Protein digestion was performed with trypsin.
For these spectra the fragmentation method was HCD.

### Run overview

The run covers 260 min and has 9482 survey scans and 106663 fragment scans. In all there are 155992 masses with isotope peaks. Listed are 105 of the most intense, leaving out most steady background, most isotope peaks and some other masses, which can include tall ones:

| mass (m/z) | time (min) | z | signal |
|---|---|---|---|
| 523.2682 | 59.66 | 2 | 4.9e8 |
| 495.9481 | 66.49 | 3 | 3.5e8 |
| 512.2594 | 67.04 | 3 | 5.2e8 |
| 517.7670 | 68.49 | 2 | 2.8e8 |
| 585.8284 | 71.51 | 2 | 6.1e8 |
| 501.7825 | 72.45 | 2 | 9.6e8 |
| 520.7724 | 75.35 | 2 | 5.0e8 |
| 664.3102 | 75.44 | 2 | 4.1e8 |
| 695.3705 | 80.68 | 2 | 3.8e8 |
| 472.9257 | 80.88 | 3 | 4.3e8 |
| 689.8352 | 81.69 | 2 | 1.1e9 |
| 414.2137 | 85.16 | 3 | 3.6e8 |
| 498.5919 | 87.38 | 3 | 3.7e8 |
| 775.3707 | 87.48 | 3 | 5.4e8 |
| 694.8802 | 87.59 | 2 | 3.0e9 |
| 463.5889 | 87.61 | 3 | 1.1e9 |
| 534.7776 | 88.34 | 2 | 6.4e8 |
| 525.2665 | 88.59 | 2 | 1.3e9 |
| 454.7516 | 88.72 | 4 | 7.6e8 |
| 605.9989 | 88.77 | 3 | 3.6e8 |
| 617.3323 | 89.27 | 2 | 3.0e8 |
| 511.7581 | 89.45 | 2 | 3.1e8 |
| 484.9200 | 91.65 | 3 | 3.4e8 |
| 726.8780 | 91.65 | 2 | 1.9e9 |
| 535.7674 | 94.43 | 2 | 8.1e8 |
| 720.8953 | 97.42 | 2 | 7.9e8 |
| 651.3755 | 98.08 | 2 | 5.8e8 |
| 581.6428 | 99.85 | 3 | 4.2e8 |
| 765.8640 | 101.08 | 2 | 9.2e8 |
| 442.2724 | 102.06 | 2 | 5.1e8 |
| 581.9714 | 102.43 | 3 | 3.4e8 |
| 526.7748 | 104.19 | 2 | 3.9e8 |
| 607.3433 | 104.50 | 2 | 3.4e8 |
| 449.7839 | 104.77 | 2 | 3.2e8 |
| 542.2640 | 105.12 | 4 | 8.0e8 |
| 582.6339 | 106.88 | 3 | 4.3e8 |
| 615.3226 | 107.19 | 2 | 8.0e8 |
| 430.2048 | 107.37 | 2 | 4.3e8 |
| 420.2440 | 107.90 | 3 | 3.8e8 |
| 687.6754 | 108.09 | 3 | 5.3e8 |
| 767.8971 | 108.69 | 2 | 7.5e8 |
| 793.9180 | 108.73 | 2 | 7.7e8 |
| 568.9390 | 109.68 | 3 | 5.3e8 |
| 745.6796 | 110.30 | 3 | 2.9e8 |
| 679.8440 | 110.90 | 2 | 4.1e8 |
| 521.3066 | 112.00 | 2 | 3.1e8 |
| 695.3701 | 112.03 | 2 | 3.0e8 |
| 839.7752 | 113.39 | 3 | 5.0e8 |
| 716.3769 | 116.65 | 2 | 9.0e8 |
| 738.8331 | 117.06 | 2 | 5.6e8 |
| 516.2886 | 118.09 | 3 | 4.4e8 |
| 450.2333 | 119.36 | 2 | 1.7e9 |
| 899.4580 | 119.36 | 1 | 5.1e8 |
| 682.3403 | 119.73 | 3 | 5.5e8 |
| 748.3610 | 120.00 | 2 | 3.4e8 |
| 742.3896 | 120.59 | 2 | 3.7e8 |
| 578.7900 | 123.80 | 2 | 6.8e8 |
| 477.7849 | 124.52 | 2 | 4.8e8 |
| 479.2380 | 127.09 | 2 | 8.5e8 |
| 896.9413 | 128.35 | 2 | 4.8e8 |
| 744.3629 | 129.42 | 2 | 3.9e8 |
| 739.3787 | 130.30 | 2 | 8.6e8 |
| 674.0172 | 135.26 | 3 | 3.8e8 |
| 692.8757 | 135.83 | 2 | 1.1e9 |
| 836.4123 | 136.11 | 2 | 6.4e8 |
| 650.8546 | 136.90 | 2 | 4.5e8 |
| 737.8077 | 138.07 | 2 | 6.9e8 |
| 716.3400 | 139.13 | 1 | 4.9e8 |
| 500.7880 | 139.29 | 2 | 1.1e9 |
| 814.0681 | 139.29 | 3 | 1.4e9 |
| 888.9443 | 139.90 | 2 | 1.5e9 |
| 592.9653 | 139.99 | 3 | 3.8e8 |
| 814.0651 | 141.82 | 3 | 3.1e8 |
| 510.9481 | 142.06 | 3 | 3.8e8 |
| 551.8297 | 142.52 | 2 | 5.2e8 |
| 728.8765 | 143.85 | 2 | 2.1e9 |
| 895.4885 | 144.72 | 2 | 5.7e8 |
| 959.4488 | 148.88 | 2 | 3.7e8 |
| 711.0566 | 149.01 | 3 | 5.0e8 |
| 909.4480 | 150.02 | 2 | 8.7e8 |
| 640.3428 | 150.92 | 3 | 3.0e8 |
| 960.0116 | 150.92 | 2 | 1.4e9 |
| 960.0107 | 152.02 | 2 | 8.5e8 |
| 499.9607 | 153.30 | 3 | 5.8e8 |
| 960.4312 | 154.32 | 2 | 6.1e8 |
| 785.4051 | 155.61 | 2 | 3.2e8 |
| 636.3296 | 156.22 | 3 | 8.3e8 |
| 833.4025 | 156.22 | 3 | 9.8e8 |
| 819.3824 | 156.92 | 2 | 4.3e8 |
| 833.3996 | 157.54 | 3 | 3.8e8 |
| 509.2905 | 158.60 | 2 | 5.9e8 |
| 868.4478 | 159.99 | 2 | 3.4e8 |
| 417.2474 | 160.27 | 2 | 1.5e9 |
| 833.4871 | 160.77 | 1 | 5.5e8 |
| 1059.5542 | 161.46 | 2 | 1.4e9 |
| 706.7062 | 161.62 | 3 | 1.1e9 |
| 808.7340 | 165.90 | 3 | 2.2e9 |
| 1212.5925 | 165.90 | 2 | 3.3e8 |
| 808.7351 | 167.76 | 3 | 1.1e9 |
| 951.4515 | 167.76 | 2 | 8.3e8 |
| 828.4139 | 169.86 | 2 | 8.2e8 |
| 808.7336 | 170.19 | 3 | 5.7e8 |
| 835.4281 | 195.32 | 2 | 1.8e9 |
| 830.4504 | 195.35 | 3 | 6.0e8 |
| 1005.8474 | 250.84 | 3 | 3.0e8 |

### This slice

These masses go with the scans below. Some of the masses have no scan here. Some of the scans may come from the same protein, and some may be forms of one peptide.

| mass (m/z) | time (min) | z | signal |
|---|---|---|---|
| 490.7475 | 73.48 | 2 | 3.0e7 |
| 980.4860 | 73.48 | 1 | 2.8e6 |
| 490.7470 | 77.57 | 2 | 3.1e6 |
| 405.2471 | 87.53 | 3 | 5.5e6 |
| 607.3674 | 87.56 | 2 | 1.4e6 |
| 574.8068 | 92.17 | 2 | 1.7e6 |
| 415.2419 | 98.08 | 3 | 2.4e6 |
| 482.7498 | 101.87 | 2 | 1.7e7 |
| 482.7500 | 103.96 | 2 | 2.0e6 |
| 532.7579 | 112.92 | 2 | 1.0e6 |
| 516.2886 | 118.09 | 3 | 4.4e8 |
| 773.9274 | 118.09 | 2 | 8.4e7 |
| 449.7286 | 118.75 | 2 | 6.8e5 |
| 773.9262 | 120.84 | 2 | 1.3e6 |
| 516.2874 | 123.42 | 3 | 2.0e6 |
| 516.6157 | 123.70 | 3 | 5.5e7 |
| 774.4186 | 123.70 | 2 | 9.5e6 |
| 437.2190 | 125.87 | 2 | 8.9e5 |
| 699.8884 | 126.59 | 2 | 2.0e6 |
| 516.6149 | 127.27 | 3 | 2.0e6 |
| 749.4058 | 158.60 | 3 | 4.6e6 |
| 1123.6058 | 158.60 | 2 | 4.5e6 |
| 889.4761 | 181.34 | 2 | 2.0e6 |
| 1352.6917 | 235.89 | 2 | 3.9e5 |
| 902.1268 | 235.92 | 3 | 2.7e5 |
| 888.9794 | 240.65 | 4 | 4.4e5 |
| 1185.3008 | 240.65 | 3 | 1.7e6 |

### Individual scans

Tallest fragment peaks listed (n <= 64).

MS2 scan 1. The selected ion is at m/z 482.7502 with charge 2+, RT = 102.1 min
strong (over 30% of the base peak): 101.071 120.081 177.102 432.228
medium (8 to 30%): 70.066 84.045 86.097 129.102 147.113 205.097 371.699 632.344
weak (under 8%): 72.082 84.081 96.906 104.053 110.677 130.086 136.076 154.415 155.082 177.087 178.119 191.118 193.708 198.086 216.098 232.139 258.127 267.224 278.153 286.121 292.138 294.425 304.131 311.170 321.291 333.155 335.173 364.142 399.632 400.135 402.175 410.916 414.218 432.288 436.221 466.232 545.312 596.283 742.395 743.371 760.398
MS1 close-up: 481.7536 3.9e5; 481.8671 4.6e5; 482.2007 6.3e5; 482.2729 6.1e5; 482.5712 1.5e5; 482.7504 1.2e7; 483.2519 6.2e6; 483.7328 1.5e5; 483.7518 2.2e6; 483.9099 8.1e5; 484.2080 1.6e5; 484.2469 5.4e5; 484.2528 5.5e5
Interpretation: GFQSIPGMK - 99%
Assignments: y4 (432.228) | a2 (177.102) | Imm-F (120.081) | Imm-Q (101.071) | Imm-L/I (86.097) | Imm-Q-NH3 (84.045) | b2 (205.097) | y6 (632.344) | y7-H2O^2 (371.699) | Imm-P (70.066) | y1 (147.113) | y1-H2O (129.102) | internal PG (155.082) | y7-NH3 (743.371) | internal PGM (286.121) | y3 (335.173) | y2 (278.153) | internal QS-H2O (198.086) | y7 (760.398) | y5 (545.312) | y4-H2O (414.218) | y1-NH3 (130.086) | b3 (333.155) | Imm-K-NH3 (84.081) | Imm-M (104.053) | y7-H2O (742.395) | b4-H2O (402.175) | internal QS (216.098)

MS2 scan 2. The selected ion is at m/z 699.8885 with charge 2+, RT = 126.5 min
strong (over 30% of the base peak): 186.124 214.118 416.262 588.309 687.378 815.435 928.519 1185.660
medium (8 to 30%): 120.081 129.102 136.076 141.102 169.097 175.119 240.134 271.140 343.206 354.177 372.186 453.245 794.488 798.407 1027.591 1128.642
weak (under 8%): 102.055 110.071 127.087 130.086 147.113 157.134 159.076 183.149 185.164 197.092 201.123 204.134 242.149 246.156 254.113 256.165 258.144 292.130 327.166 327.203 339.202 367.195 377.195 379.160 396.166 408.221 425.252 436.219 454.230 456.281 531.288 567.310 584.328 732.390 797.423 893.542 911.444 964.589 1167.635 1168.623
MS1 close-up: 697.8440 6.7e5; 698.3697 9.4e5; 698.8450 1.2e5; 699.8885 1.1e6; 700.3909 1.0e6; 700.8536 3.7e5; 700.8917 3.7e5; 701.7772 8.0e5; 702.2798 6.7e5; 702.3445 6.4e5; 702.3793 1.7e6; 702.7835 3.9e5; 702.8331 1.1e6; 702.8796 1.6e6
Interpretation: NVGTVLQVGDGIAR - 99%
Assignments: a2 (186.124) | y9 (928.519) | b2 (214.118) | y12 (1185.660) | y8 (815.435) | y6 (588.309) | y4 (416.262) | y7 (687.378) | b4-H2O (354.177) | y1 (175.119) | y10 (1027.591) | internal VGT-H2O (240.134) | b5-H2O (453.245) | b3 (271.140) | b4 (372.186) | y11 (1128.642) | y8-NH3 (798.407) | y2 (246.156) | internal LQ (242.149) | internal TV (201.123) | internal VGT (258.144) | b6-NH3 (567.310) | y12-NH3 (1168.623) | b5-NH3 (454.230) | b2-NH3 (197.092) | internal GT (159.076) | y5 (531.288) | b3-NH3 (254.113) | y12-H2O^2 (584.328) | y8^2 (408.221) | y8-H2O (797.423)

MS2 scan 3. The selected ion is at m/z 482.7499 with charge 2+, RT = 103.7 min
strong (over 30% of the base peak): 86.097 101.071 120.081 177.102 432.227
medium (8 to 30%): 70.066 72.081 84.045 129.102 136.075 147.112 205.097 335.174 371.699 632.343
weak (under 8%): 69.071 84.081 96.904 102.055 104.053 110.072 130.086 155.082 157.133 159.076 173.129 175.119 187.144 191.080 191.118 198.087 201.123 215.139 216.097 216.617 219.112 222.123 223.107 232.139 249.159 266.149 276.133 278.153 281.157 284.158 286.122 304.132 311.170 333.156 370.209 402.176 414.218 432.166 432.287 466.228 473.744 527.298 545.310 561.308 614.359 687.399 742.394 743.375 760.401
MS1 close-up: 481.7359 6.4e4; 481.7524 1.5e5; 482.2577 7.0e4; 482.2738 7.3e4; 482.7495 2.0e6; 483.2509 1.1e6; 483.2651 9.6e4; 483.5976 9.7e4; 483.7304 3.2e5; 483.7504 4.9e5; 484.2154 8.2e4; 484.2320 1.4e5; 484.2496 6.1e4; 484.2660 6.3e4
Same precursor as scan 1, but 2 min later. Shared peaks include scan 1's b3, y1, y2, y3, y4, y5, y6 and y7.
Interpretation: GFQSIPGMK - 99%
Assignments: a2 (177.102) | y4 (432.227) | Imm-F (120.081) | Imm-L/I (86.097) | Imm-Q (101.071) | Imm-Q-NH3 (84.045) | y7-H2O^2 (371.699) | y6 (632.343) | b2 (205.097) | Imm-P (70.066) | y3 (335.174) | y1-H2O (129.102) | y1 (147.112) | internal PGM (286.122) | internal SI-CO (173.129) | y7-NH3 (743.375) | y5 (545.310) | Imm-M (104.053) | Imm-K-NH3 (84.081) | internal PG (155.082) | y2 (278.153) | internal SI (201.123) | y4^2 (216.617) | internal QS-H2O (198.087) | y1-NH3 (130.086) | y7 (760.401) | y4-H2O (414.218) | b4-H2O (402.176) | internal FQ (276.133) | b3 (333.156) | internal QS (216.097) | precursor-H2O^2 (473.744) | y7-H2O (742.394)

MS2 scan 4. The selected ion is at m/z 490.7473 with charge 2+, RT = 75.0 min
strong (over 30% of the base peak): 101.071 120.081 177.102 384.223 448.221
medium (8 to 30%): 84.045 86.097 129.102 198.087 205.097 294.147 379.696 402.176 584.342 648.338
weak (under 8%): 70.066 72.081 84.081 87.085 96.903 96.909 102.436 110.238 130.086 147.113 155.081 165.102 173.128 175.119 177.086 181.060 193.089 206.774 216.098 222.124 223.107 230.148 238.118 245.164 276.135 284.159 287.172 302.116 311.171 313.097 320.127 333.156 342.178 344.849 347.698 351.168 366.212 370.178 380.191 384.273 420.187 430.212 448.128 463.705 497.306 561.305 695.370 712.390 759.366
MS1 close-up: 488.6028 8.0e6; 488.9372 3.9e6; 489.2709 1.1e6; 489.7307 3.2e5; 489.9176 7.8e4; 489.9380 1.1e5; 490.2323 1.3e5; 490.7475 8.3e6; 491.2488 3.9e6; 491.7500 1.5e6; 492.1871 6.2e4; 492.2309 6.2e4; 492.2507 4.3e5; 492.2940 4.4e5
Against scan 1, this peptide measures about 15.99 Da heavier. The peaks in common include scan 1's b2, b3 and y1. Moved by the same mass: that scan's y2 to 294.147, y3 to 351.168, y4 to 448.221, y5 to 561.305, y6 to 648.338.
Interpretation: GFQSIPGM(+15.99)K - 99%
Assignments: y4 (448.221) | a2 (177.102) | y4-CH4SO (384.223) | Imm-Q (101.071) | Imm-F (120.081) | Imm-Q-NH3 (84.045) | Imm-L/I (86.097) | b2 (205.097) | y6 (648.338) | y7-H2O^2 (379.696) | b4-H2O (402.176) | internal QS-H2O (198.087) | y2 (294.147) | y6-CH4SO (584.342) | y1-H2O (129.102) | internal PGM(+15.99) (302.116) | y5 (561.305) | Imm-P (70.066) | y3 (351.168) | b3 (333.156) | y2-H2O (276.135) | b4 (420.187) | y7-NH3 (759.366) | y3-CH4SO (287.172) | y1 (147.113) | internal QS (216.098) | y5-CH4SO (497.306) | y7-NH3^2 (380.191) | internal PG (155.081) | y4-H2O (430.212) | Imm-K-NH3 (84.081) | y2-CH4SO (230.148) | y1-NH3 (130.086)

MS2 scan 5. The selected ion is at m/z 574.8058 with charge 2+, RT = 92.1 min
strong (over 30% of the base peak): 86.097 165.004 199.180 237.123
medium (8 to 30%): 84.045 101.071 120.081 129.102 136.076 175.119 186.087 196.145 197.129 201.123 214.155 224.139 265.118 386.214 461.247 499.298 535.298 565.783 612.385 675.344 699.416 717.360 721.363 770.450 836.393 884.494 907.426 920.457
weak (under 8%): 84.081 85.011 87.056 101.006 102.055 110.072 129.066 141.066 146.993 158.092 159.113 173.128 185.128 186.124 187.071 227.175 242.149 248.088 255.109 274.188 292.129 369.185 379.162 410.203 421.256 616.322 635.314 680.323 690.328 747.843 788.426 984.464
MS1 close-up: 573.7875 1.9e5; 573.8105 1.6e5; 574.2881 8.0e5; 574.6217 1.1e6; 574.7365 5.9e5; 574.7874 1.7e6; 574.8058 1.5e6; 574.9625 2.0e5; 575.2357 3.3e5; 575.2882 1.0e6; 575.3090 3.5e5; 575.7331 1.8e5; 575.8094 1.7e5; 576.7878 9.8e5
Interpretation: TYNASLIPNR - 99%
Assignments: Imm-L/I (86.097) | a2 (237.123) | internal LI-CO (199.180) | y1 (175.119) | y3 (386.214) | Imm-Y (136.076) | y8 (884.494) | y6 (699.416) | internal NA (186.087) | b2 (265.118) | y7 (770.450) | internal SL (201.123) | y4 (499.298) | y5 (612.385) | y1-NH3 (158.092) | internal LI (227.175) | Imm-N (87.056) | internal SL-CO (173.128) | b3 (379.162) | y3-NH3 (369.185)

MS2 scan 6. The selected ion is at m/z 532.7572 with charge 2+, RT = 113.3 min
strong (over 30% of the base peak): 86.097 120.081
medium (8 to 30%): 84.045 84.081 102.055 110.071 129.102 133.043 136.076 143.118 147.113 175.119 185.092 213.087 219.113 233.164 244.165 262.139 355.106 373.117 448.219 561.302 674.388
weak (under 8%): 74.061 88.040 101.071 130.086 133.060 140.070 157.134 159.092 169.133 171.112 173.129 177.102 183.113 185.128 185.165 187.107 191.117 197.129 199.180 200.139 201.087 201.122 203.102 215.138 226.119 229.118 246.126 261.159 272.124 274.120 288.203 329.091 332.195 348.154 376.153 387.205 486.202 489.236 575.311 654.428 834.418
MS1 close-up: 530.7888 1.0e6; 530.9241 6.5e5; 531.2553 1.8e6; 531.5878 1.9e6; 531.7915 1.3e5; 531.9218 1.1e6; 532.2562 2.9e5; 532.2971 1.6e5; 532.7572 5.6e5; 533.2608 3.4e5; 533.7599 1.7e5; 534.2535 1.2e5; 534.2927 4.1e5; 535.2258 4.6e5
Interpretation: ETC(+57.02)LLWDK - 99%
Assignments: Imm-L/I (86.097) | y3 (448.219) | y4 (561.302) | y2 (262.139) | y1-H2O (129.102) | y1 (147.113) | b3-H2O (373.117) | Imm-E-H2O (84.045) | Imm-C(cam) (133.043) | Imm-K-NH3 (84.081) | y5 (674.388) | a1 (102.055) | b2-H2O (213.087) | Imm-W (159.092) | Imm-T (74.061) | y1-NH3 (130.086) | y6 (834.418) | b4-H2O (486.202) | internal C(+57.02)LL (387.205) | a2 (203.102) | Imm-D (88.040)

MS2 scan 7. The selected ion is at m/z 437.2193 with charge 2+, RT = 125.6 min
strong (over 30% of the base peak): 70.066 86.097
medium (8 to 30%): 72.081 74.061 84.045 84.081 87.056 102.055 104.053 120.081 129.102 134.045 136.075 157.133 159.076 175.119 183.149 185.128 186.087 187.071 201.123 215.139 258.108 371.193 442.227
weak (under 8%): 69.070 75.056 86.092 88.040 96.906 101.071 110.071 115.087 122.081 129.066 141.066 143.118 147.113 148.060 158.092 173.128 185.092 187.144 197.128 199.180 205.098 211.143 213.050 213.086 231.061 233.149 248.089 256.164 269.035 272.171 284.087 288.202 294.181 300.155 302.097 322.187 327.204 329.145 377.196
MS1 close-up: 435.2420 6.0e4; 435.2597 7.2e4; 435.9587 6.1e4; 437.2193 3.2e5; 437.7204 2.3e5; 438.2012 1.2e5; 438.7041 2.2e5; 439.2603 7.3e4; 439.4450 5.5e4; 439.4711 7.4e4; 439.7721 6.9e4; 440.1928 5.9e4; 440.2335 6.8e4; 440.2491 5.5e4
Interpretation: DAAIAIAND - 98%
Assignments: Imm-L/I (86.097) | a2 (159.076) | b3 (258.108) | b2 (187.071) | b5 (442.227) | y1 (134.045) | Imm-N (87.056) | b4 (371.193) | y2 (248.089) | a1 (88.040) | y3-NH3 (302.097) | internal AAI (256.164) | y2-NH3 (231.061) | internal AAIA (327.204)

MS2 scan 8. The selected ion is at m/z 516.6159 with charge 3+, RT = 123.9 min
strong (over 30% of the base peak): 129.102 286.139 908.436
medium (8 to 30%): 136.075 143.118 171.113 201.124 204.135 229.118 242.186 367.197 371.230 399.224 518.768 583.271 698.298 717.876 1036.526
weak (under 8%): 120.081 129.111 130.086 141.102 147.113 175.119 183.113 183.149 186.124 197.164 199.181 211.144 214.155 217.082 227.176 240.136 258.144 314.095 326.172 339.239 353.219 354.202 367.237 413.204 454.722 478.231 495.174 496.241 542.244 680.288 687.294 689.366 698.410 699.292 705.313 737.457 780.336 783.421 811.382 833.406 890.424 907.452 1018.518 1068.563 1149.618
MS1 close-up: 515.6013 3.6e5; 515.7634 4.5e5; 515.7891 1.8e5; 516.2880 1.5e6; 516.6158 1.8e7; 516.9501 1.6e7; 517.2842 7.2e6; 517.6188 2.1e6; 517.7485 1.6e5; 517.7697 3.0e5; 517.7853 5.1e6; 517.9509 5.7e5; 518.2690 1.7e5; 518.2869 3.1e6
Interpretation: LGDILKPLN(+0.98)SEYGK - 99%
Assignments: y1-H2O (129.102) | y8 (908.436) | b3 (286.139) | internal LK (242.186) | y6 (698.298) | y5 (583.271) | b2 (171.113) | y3 (367.197) | a2 (143.118) | y2 (204.135) | internal DI-CO (201.124) | y13^2 (717.876) | internal DI (229.118) | a4 (371.230) | b4 (399.224) | Imm-Y (136.075) | y9^2 (518.768) | y9 (1036.526) | y1 (147.113) | y8-H2O (890.424) | y1-NH3 (130.086) | a3 (258.144) | y7 (811.382) | internal PLN(+0.98)SE (542.244) | internal PL-CO (183.149) | internal IL-CO (199.181) | y2-H2O (186.124) | y4 (496.241) | y12^2 (689.366) | y8^2 (454.722) | y10 (1149.618) | internal PLN(+0.98)SEY (705.313) | y6-H2O (680.288) | internal PL (211.144) | internal PLN(+0.98) (326.172) | y4-H2O (478.231) | internal IL (227.176) | internal PLN(+0.98)S (413.204) | b7 (737.457) | internal SE (217.082) | y9-H2O (1018.518) | internal LKP (339.239) | internal N(+0.98)SEY (495.174)

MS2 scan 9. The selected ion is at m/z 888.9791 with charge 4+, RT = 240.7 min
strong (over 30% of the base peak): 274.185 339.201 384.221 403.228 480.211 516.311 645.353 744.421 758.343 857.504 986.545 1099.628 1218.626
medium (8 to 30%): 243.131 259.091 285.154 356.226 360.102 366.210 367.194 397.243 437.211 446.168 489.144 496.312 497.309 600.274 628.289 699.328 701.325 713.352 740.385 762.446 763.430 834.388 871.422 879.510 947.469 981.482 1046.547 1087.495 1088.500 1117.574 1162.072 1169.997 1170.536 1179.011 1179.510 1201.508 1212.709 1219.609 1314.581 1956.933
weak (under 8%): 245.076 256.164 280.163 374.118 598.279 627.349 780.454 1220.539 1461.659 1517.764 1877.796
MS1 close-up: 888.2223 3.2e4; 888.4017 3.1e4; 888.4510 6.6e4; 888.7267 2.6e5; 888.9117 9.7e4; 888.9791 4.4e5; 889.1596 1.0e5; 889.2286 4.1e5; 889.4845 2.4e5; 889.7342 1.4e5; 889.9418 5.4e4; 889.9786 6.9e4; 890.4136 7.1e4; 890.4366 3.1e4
Interpretation: QVGVPSLVVFLNKQDQVDDEELLELVELEVR via the M+1 peak - 80% / QVGVPSLVVFLNKEDQVDDEELLELVELEVR - 10%
Assignments, assuming the first: y6 (744.421) | y5 (645.353) | y8 (986.545) | y7 (857.504) | y4 (516.311) | y2 (274.185) | b4 (384.221) | y3 (403.228) | y9 (1099.628) | internal EL (243.131) | b4-NH3 (367.194) | b4-H2O (366.210) | y10 (1212.709) | a4 (356.226) | internal PSLVV (496.312) | b3 (285.154) | internal VPSL (397.243) | internal DDEE (489.144) | internal DDE (360.102) | internal EE (259.091) | b21-NH3^2 (1162.072) | b8-NH3 (763.430) | b8-H2O (762.446) | internal VGV (256.164) | internal DE (245.076) | b8 (780.454) | internal DEE (374.118)

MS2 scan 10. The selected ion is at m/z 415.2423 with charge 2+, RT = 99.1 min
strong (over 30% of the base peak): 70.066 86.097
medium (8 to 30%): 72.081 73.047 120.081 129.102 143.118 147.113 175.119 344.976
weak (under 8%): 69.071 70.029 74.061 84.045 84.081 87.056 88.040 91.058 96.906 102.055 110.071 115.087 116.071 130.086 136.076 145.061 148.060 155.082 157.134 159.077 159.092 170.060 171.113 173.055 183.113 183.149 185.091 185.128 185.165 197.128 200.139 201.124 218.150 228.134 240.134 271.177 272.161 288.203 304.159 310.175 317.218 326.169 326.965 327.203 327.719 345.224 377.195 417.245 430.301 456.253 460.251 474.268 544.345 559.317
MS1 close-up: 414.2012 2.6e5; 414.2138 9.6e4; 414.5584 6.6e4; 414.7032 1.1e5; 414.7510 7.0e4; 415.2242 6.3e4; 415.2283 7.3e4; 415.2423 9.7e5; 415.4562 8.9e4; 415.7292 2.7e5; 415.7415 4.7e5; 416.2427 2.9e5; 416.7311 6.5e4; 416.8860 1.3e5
Interpretation: DGLNLVAK - 90%
Assignments: Imm-L/I (86.097) | y1-H2O (129.102) | Imm-V (72.081) | y1 (147.113) | Imm-K-NH3 (84.081) | y2 (218.150) | a1 (88.040) | y1-NH3 (130.086) | y5 (544.345) | y2-NH3 (201.124) | y3 (317.218) | internal NLV (327.203) | a2 (145.061) | y2-H2O (200.139) | b2 (173.055) | Imm-N (87.056) | y4 (430.301)

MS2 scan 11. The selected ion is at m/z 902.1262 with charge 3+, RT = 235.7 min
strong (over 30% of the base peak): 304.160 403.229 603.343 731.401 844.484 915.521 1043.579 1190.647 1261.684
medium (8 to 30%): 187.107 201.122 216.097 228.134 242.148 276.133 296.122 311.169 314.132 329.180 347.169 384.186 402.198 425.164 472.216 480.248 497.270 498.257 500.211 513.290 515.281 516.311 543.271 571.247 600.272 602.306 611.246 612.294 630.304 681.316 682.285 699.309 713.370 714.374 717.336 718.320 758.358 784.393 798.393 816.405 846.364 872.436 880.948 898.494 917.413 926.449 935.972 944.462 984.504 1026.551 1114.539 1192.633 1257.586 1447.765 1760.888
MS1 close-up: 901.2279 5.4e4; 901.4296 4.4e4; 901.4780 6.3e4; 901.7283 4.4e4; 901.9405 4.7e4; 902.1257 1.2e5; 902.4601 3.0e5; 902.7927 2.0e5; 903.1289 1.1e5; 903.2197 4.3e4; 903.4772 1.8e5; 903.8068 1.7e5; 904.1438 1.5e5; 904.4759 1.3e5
Interpretation: SVSQLSDVQPTDWAFQALQSLVER - 99%
Assignments: y8 (915.521) | y7 (844.484) | y6 (731.401) | y5 (603.343) | y10 (1190.647) | y9 (1043.579) | y3 (403.229) | y2 (304.160) | y11 (1261.684) | internal SQ (216.097) | b2 (187.107) | internal PTD (314.132) | y4 (516.311) | b9 (944.462) | b5 (515.281) | internal PTDWA (571.247) | b8 (816.405) | internal FQ (276.133) | b8-H2O (798.393) | b5-H2O (497.270) | y6-NH3 (714.374) | b4-H2O (384.186) | y9-NH3 (1026.551) | internal PTDW (500.211) | internal PTDWAF (718.320) | b7 (717.336) | y12 (1447.765) | y15^2 (880.948) | y15 (1760.888) | b9-H2O (926.449) | b4 (402.198) | internal SQL (329.180) | b5-NH3 (498.257) | internal LS (201.122) | internal AFQ (347.169) | internal QL (242.148) | internal VQ (228.134) | y16-H2O^2 (935.972) | y8-NH3 (898.494) | internal SQL-H2O (311.169) | internal PTD-H2O (296.122) | b12 (1257.586) | y15-NH3^2 (872.436) | b6 (602.306) | y9-H2O^2 (513.290)

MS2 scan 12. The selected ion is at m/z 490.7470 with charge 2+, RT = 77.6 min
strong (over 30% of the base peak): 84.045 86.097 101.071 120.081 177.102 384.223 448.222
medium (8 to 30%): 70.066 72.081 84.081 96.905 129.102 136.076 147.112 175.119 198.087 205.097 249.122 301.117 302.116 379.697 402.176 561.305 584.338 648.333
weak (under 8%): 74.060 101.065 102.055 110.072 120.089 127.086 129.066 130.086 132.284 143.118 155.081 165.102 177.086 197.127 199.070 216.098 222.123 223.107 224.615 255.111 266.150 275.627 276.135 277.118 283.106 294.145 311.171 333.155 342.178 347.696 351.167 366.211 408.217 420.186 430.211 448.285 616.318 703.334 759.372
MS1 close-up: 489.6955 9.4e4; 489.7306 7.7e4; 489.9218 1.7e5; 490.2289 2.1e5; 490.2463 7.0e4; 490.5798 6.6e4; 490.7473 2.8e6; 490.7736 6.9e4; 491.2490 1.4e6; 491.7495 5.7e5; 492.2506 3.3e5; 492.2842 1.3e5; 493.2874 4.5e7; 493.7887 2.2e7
Same precursor as scan 4, but 3 min later. Recurring here: scan 4's b3, b4, y1, y2, y3, y4, y5 and y6.
Interpretation: GFQSIPGM(+15.99)K - 99%
Assignments: y4 (448.222) | a2 (177.102) | Imm-F (120.081) | y4-CH4SO (384.223) | Imm-L/I (86.097) | Imm-Q (101.071) | Imm-Q-NH3 (84.045) | b2 (205.097) | y1-H2O (129.102) | Imm-P (70.066) | y7-H2O^2 (379.697) | internal QS-H2O (198.087) | y6 (648.333) | b4-H2O (402.176) | internal PGM(+15.99) (302.116) | Imm-K-NH3 (84.081) | y1 (147.112) | y5 (561.305) | y6-CH4SO (584.338) | y3 (351.167) | internal QS (216.098) | y2-NH3 (277.118) | y2 (294.145) | y4-H2O (430.211) | y4^2 (224.615) | b3 (333.155) | internal PG (155.081) | b4 (420.186) | y1-NH3 (130.086) | y2-H2O (276.135) | internal PG-CO (127.086) | y7-NH3 (759.372)

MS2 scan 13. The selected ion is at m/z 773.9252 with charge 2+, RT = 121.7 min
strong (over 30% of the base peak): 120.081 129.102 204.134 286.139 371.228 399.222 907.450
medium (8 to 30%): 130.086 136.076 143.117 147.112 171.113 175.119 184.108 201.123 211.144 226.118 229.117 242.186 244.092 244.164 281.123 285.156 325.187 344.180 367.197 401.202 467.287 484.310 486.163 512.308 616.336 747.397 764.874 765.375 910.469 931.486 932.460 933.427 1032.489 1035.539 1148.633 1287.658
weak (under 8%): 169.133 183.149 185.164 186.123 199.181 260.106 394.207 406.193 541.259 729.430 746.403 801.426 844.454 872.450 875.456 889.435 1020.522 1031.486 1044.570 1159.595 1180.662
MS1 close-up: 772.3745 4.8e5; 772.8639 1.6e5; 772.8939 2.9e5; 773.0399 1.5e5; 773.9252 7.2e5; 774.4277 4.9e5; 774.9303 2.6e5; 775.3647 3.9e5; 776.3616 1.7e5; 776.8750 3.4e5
Compared with scan 8, this peptide measures about 0.99 Da lighter. The peaks in common include that scan's b2, b3, b4, y1, y2 and y3. Shifted by that mass: scan 8's y8 to 907.450, y9 to 1035.539, y10 to 1148.633.
Interpretation: LGDILKPLNSEYGK - 99%
Assignments: y8 (907.450) | b3 (286.139) | b4 (399.222) | y1-H2O (129.102) | a4 (371.228) | y2 (204.134) | y9 (1035.539) | Imm-Y (136.076) | y10 (1148.633) | b5 (512.308) | a2 (143.117) | y1 (147.112) | y3 (367.197) | a5 (484.310) | b2 (171.113) | internal DI-CO (201.123) | internal LK (242.186) | internal PL (211.144) | internal PLN (325.187) | y1-NH3 (130.086) | internal DI (229.117) | internal PLNSE (541.259) | y8-H2O (889.435) | internal PL-CO (183.149) | y2-H2O (186.123) | b11 (1180.662)

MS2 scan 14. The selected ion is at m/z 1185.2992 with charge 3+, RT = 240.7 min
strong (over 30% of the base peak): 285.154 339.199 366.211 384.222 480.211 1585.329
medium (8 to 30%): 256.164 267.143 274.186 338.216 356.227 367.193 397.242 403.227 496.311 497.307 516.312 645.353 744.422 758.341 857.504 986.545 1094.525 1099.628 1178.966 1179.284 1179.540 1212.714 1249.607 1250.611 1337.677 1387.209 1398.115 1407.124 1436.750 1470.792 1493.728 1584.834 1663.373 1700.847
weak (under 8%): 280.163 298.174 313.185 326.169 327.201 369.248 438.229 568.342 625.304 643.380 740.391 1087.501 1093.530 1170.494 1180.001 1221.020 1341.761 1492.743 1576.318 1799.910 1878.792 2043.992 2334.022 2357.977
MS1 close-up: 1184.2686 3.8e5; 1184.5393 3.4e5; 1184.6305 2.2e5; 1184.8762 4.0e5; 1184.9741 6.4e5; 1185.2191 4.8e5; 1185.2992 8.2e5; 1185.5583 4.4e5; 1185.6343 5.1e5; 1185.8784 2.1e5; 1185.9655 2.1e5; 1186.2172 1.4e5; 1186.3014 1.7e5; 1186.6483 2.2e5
Interpretation: QVGVPSLVVFLNKEDQVDDEELLELVELEVR via the M+1 peak - 99%
Assignments: y27^2 (1585.329) | b4 (384.222) | b3 (285.154) | b4-H2O (366.211) | y8 (986.545) | y5 (645.353) | a4 (356.227) | y9 (1099.628) | y7 (857.504) | y6 (744.422) | y29^2 (1663.373) | y2 (274.186) | b4-NH3 (367.193) | b3-H2O (267.143) | y14 (1700.847) | internal VPSL (397.242) | internal VGV (256.164) | y10 (1212.714) | precursor-NH3^3 (1179.284) | y4 (516.312) | y12 (1470.792) | y22^2 (1337.677) | internal PSLVV (496.311) | y23^2 (1387.209) | y3 (403.227) | y24^2 (1436.750) | internal PSL-H2O (280.163) | y27-H2O^2 (1576.318) | y11 (1341.761) | internal PSL (298.174) | internal PSLVVF (643.380) | y15 (1799.910)

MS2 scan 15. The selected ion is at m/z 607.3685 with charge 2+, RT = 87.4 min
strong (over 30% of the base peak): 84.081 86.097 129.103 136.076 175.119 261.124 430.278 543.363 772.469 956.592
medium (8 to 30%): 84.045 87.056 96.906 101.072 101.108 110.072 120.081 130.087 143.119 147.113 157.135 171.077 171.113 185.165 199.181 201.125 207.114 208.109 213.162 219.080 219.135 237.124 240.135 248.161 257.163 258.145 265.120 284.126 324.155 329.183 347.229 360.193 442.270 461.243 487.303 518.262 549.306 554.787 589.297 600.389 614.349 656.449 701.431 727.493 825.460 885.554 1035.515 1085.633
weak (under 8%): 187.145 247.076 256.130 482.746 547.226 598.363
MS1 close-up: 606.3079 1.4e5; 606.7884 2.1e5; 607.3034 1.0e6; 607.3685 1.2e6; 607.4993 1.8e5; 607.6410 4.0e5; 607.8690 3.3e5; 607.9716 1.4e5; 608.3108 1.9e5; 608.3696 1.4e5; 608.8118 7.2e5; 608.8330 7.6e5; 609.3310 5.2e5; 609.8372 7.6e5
Interpretation: KEALATLVVNR - 99%
Assignments: Imm-K-NH3 (84.081) | Imm-L/I (86.097) | y7 (772.469) | y9 (956.592) | y1 (175.119) | b2-H2O (240.135) | y6 (701.431) | y10 (1085.633) | y8 (885.554) | y5 (600.389) | Imm-E-H2O (84.045) | b2 (258.145) | y4 (487.303) | a1 (101.108) | Imm-N (87.056) | b6 (614.349) | b3 (329.183) | b4 (442.270) | precursor-H2O^2 (598.363)

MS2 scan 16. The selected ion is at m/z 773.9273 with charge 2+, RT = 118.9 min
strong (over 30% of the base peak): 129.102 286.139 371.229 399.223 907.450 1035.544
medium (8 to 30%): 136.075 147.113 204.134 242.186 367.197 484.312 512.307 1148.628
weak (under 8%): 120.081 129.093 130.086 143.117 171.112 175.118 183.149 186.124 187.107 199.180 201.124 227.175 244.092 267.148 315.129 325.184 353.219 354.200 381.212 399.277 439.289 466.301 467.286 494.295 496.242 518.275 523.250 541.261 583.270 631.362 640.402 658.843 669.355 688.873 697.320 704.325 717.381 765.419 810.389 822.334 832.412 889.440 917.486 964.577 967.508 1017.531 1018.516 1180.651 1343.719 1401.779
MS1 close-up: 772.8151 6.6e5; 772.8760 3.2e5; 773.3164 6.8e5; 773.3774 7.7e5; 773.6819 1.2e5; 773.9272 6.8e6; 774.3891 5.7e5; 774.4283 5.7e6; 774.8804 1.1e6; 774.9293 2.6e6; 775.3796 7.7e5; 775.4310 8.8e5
Same precursor as scan 13, but 3 min earlier. Shared peaks include scan 13's b5, b11, y1, y2, y3, y8, y9 and y10.
Interpretation: LGDILKPLNSEYGK - 99%
Assignments: y8 (907.450) | b3 (286.139) | b4 (399.223) | a4 (371.229) | y9 (1035.544) | y1-H2O (129.102) | y2 (204.134) | y3 (367.197) | b5 (512.307) | a5 (484.312) | y10 (1148.628) | internal LK (242.186) | Imm-Y (136.075) | y1 (147.113) | internal IL (227.175) | b11 (1180.651) | y5 (583.270) | b12 (1343.719) | internal PLNSEY (704.325) | internal PLNSE (541.261) | y1-NH3 (130.086) | y2-H2O (186.124) | y8-H2O (889.440) | y6 (697.320) | y9^2 (518.275) | y13^2 (717.381) | b6 (640.402) | internal IL-CO (199.180) | internal PLN (325.184) | y12^2 (688.873) | precursor-NH3^2 (765.419) | b4-H2O (381.212) | y9-H2O (1017.531) | b2 (171.112) | y4 (496.242) | y9-NH3 (1018.516) | a2 (143.117) | b9 (964.577) | b5-H2O (494.295) | y11^2 (631.362) | y2-NH3 (187.107)

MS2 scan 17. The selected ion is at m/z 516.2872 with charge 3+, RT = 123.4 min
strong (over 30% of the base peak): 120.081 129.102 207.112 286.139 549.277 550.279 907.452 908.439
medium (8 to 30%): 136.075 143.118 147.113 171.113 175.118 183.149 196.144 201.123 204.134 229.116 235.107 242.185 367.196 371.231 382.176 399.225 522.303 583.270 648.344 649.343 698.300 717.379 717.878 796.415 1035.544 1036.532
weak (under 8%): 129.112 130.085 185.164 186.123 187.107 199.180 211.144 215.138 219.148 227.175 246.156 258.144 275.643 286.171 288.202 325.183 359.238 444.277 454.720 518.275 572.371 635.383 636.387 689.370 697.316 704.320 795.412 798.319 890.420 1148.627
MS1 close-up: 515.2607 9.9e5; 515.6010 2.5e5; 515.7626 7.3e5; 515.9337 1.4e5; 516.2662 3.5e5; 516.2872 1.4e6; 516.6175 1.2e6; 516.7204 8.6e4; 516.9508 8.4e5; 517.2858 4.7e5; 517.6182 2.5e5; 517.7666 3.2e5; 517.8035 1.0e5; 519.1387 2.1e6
Same neutral mass as scan 16, in a different charge state, but 5 min later. Shared peaks include that scan's y3, y5, y6, y8, y9, y9^2, y10 and y13^2.
Interpretation: LGDILKPLNSEYGK - 99%
Assignments: y1-H2O (129.102) | b3 (286.139) | y8 (907.452) | Imm-Y (136.075) | b2 (171.113) | y3 (367.196) | a2 (143.118) | y5 (583.270) | y2 (204.134) | y13^2+i (717.878) | b4 (399.225) | y1 (147.113) | a4 (371.231) | y13^2 (717.379) | y9 (1035.544) | y8-NH3 (890.420) | y9^2 (518.275) | y2-NH3 (187.107) | y1-NH3 (130.085) | internal PLNSEY (704.320) | y2-H2O (186.123) | y6 (697.316) | a3 (258.144) | y10 (1148.627)

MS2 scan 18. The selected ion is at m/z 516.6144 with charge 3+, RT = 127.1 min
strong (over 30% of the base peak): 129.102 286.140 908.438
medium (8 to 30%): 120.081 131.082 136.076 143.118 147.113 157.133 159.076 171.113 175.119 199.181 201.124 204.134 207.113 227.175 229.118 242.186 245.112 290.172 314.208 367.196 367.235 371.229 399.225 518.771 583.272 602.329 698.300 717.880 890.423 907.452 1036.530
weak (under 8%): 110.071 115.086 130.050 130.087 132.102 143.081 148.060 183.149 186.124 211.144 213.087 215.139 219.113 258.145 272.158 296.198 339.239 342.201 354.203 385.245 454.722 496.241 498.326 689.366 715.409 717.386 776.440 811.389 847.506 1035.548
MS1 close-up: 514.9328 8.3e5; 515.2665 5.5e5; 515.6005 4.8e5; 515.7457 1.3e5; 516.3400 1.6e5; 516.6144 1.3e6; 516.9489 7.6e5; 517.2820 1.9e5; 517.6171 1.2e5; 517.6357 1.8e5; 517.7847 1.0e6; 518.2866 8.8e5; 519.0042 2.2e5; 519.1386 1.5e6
The same precursor as scan 8, but 3 min later. Shared peaks include that scan's y6, y7, y8, y8^2, y9, y9^2, y12^2 and y13^2.
Interpretation: LGDILKPLN(+0.98)SEYGK - 99%
Assignments: y1-H2O (129.102) | y8 (908.438) | b3 (286.140) | Imm-Y (136.076) | b2 (171.113) | internal LK (242.186) | internal DI-CO (201.124) | y6 (698.300) | internal IL (227.175) | internal IL-CO (199.181) | y5 (583.272) | a2 (143.118) | y13^2 (717.880) | y2 (204.134) | internal DI (229.118) | y3 (367.196) | b4 (399.225) | y1 (147.113) | y9^2 (518.771) | y9 (1036.530) | a4 (371.229) | y8-H2O (890.423) | y1-NH3 (130.087) | internal PL-CO (183.149) | internal PL (211.144) | a3 (258.145) | y2-H2O (186.124) | y8^2 (454.722) | y12^2 (689.366) | y7 (811.389) | internal LKP (339.239) | y4 (496.241) | internal DIL (342.201)

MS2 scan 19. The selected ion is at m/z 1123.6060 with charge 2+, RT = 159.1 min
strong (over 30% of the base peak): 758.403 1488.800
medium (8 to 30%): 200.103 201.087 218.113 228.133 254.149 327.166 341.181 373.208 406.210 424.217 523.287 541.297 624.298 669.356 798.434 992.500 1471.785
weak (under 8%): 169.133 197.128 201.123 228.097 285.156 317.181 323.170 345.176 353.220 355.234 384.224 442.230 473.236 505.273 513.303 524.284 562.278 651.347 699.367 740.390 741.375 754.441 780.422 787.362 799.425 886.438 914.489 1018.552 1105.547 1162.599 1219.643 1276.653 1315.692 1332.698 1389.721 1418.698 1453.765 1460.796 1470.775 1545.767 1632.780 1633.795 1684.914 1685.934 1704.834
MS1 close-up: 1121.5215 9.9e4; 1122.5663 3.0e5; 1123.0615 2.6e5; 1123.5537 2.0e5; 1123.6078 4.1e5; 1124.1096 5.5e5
Interpretation: VLNGLKETYNSLGVPVGSTVQA - 90%
Assignments: y8 (758.403) | b14 (1488.800) | y2-H2O (200.103) | internal PVGSTV (541.297) | y2 (218.113) | internal GVP (254.149) | b14-NH3 (1471.785) | y2-NH3 (201.087) | internal LN (228.133) | internal PVGS (341.181) | a14 (1460.796) | y3 (317.181) | b14-H2O (1470.775) | internal VP (197.128) | y8-NH3 (741.375) | b12-NH3 (1315.692) | internal VP-CO (169.133) | y8-H2O (740.390) | b12 (1332.698) | b13 (1389.721) | internal PVGST (442.230) | y6 (562.278) | internal LNG (285.156) | b16 (1684.914) | y10 (914.489) | b7 (754.441) | internal SL (201.123) | internal VGST (345.176) | b4 (384.224) | b9 (1018.552) | b11 (1219.643)

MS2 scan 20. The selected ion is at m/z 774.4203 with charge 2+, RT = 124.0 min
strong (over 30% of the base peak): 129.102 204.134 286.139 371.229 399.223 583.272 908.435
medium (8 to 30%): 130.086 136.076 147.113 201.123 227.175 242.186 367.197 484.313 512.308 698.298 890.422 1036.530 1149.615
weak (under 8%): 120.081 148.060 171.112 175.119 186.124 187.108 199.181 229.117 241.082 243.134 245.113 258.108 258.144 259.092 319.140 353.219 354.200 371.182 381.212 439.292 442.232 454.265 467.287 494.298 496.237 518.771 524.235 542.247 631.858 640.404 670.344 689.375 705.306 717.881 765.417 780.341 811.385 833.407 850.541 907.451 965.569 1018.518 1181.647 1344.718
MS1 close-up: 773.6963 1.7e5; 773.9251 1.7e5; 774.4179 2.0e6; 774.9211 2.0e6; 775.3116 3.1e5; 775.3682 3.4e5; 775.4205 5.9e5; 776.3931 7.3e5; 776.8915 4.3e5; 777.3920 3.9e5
The same neutral mass as scan 8, at another charge and at about the same time. Recurring here: scan 8's y5, y6, y7, y8, y9, y9^2, y10 and y13^2.
Interpretation: LGDILKPLN(+0.98)SEYGK - 99%
Assignments: y8 (908.435) | b3 (286.139) | b4 (399.223) | a4 (371.229) | y1-H2O (129.102) | y2 (204.134) | y5 (583.272) | y9 (1036.530) | y3 (367.197) | a5 (484.313) | b5 (512.308) | y6 (698.298) | internal LK (242.186) | Imm-Y (136.076) | y10 (1149.615) | internal IL (227.175) | y1 (147.113) | y8-H2O (890.422) | internal DI-CO (201.123) | y1-NH3 (130.086) | b11 (1181.647) | y2-H2O (186.124) | b9 (965.569) | internal PLN(+0.98)SEY (705.306) | internal IL-CO (199.181) | y9-H2O (1018.518) | b6 (640.404) | b2 (171.112) | b8 (850.541) | y4 (496.237) | y7 (811.385) | y13^2 (717.881) | b4-H2O (381.212) | y11^2 (631.858) | internal PLN(+0.98)SE (542.247) | b12 (1344.718) | b5-H2O (494.298) | internal KPLN(+0.98) (454.265) | y2-NH3 (187.108) | precursor-H2O^2 (765.417) | y9^2 (518.771) | a3 (258.144) | internal DI (229.117)

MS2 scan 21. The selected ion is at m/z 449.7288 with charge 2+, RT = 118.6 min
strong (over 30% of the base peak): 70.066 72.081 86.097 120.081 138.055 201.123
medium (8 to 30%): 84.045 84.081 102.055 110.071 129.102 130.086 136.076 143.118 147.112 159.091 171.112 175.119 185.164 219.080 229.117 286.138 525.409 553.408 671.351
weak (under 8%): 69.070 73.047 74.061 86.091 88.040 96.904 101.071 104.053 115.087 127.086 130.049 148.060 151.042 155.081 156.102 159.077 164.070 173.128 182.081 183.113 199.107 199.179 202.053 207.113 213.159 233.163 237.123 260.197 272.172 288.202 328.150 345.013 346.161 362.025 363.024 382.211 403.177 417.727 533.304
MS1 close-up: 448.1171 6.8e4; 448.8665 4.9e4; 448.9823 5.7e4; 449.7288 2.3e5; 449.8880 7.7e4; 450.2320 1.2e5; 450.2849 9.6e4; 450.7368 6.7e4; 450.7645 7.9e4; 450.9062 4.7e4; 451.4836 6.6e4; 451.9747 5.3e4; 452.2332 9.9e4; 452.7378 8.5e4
Interpretation: AM(+15.99)FSWLK - 60%
Assignments: Imm-L/I (86.097) | Imm-F (120.081) | y1-H2O (129.102) | Imm-K-NH3 (84.081) | y1 (147.112) | y1-NH3 (130.086) | b2 (219.080) | Imm-W (159.091) | precursor-CH4SO^2 (417.727) | b2-CH4SO (155.081) | y2 (260.197) | Imm-M (104.053) | y4 (533.304)

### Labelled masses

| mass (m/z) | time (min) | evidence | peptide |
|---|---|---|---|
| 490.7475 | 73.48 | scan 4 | GFQSIPGM(+15.99)K |
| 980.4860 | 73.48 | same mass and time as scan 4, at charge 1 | GFQSIPGM(+15.99)K |
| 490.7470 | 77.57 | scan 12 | GFQSIPGM(+15.99)K |
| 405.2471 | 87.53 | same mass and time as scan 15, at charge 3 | KEALATLVVNR |
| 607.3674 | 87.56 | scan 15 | KEALATLVVNR |
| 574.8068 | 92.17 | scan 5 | TYNASLIPNR |
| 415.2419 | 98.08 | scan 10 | DGLNLVAK |
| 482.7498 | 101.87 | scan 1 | GFQSIPGMK |
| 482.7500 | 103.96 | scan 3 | GFQSIPGMK |
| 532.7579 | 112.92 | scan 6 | ETC(+57.02)LLWDK |
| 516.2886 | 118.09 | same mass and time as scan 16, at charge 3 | LGDILKPLNSEYGK |
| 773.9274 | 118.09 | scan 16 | LGDILKPLNSEYGK |
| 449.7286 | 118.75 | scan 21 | AM(+15.99)FSWLK (uncertain) |
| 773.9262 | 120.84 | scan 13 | LGDILKPLNSEYGK |
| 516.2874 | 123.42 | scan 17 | LGDILKPLNSEYGK |
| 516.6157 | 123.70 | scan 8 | LGDILKPLN(+0.98)SEYGK |
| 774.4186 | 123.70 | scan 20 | LGDILKPLN(+0.98)SEYGK |
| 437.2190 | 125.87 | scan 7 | DAAIAIAND |
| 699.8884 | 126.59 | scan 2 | NVGTVLQVGDGIAR |
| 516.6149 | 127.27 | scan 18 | LGDILKPLN(+0.98)SEYGK |
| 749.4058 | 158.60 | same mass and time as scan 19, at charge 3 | VLNGLKETYNSLGVPVGSTVQA |
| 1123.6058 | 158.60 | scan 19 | VLNGLKETYNSLGVPVGSTVQA |
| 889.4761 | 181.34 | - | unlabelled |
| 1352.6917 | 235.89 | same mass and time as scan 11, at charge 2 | SVSQLSDVQPTDWAFQALQSLVER |
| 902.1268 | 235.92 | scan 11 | SVSQLSDVQPTDWAFQALQSLVER |
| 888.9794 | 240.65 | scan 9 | QVGVPSLVVFLNKQDQVDDEELLELVELEVR via the M+1 peak (uncertain) |
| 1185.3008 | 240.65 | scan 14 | QVGVPSLVVFLNKEDQVDDEELLELVELEVR via the M+1 peak |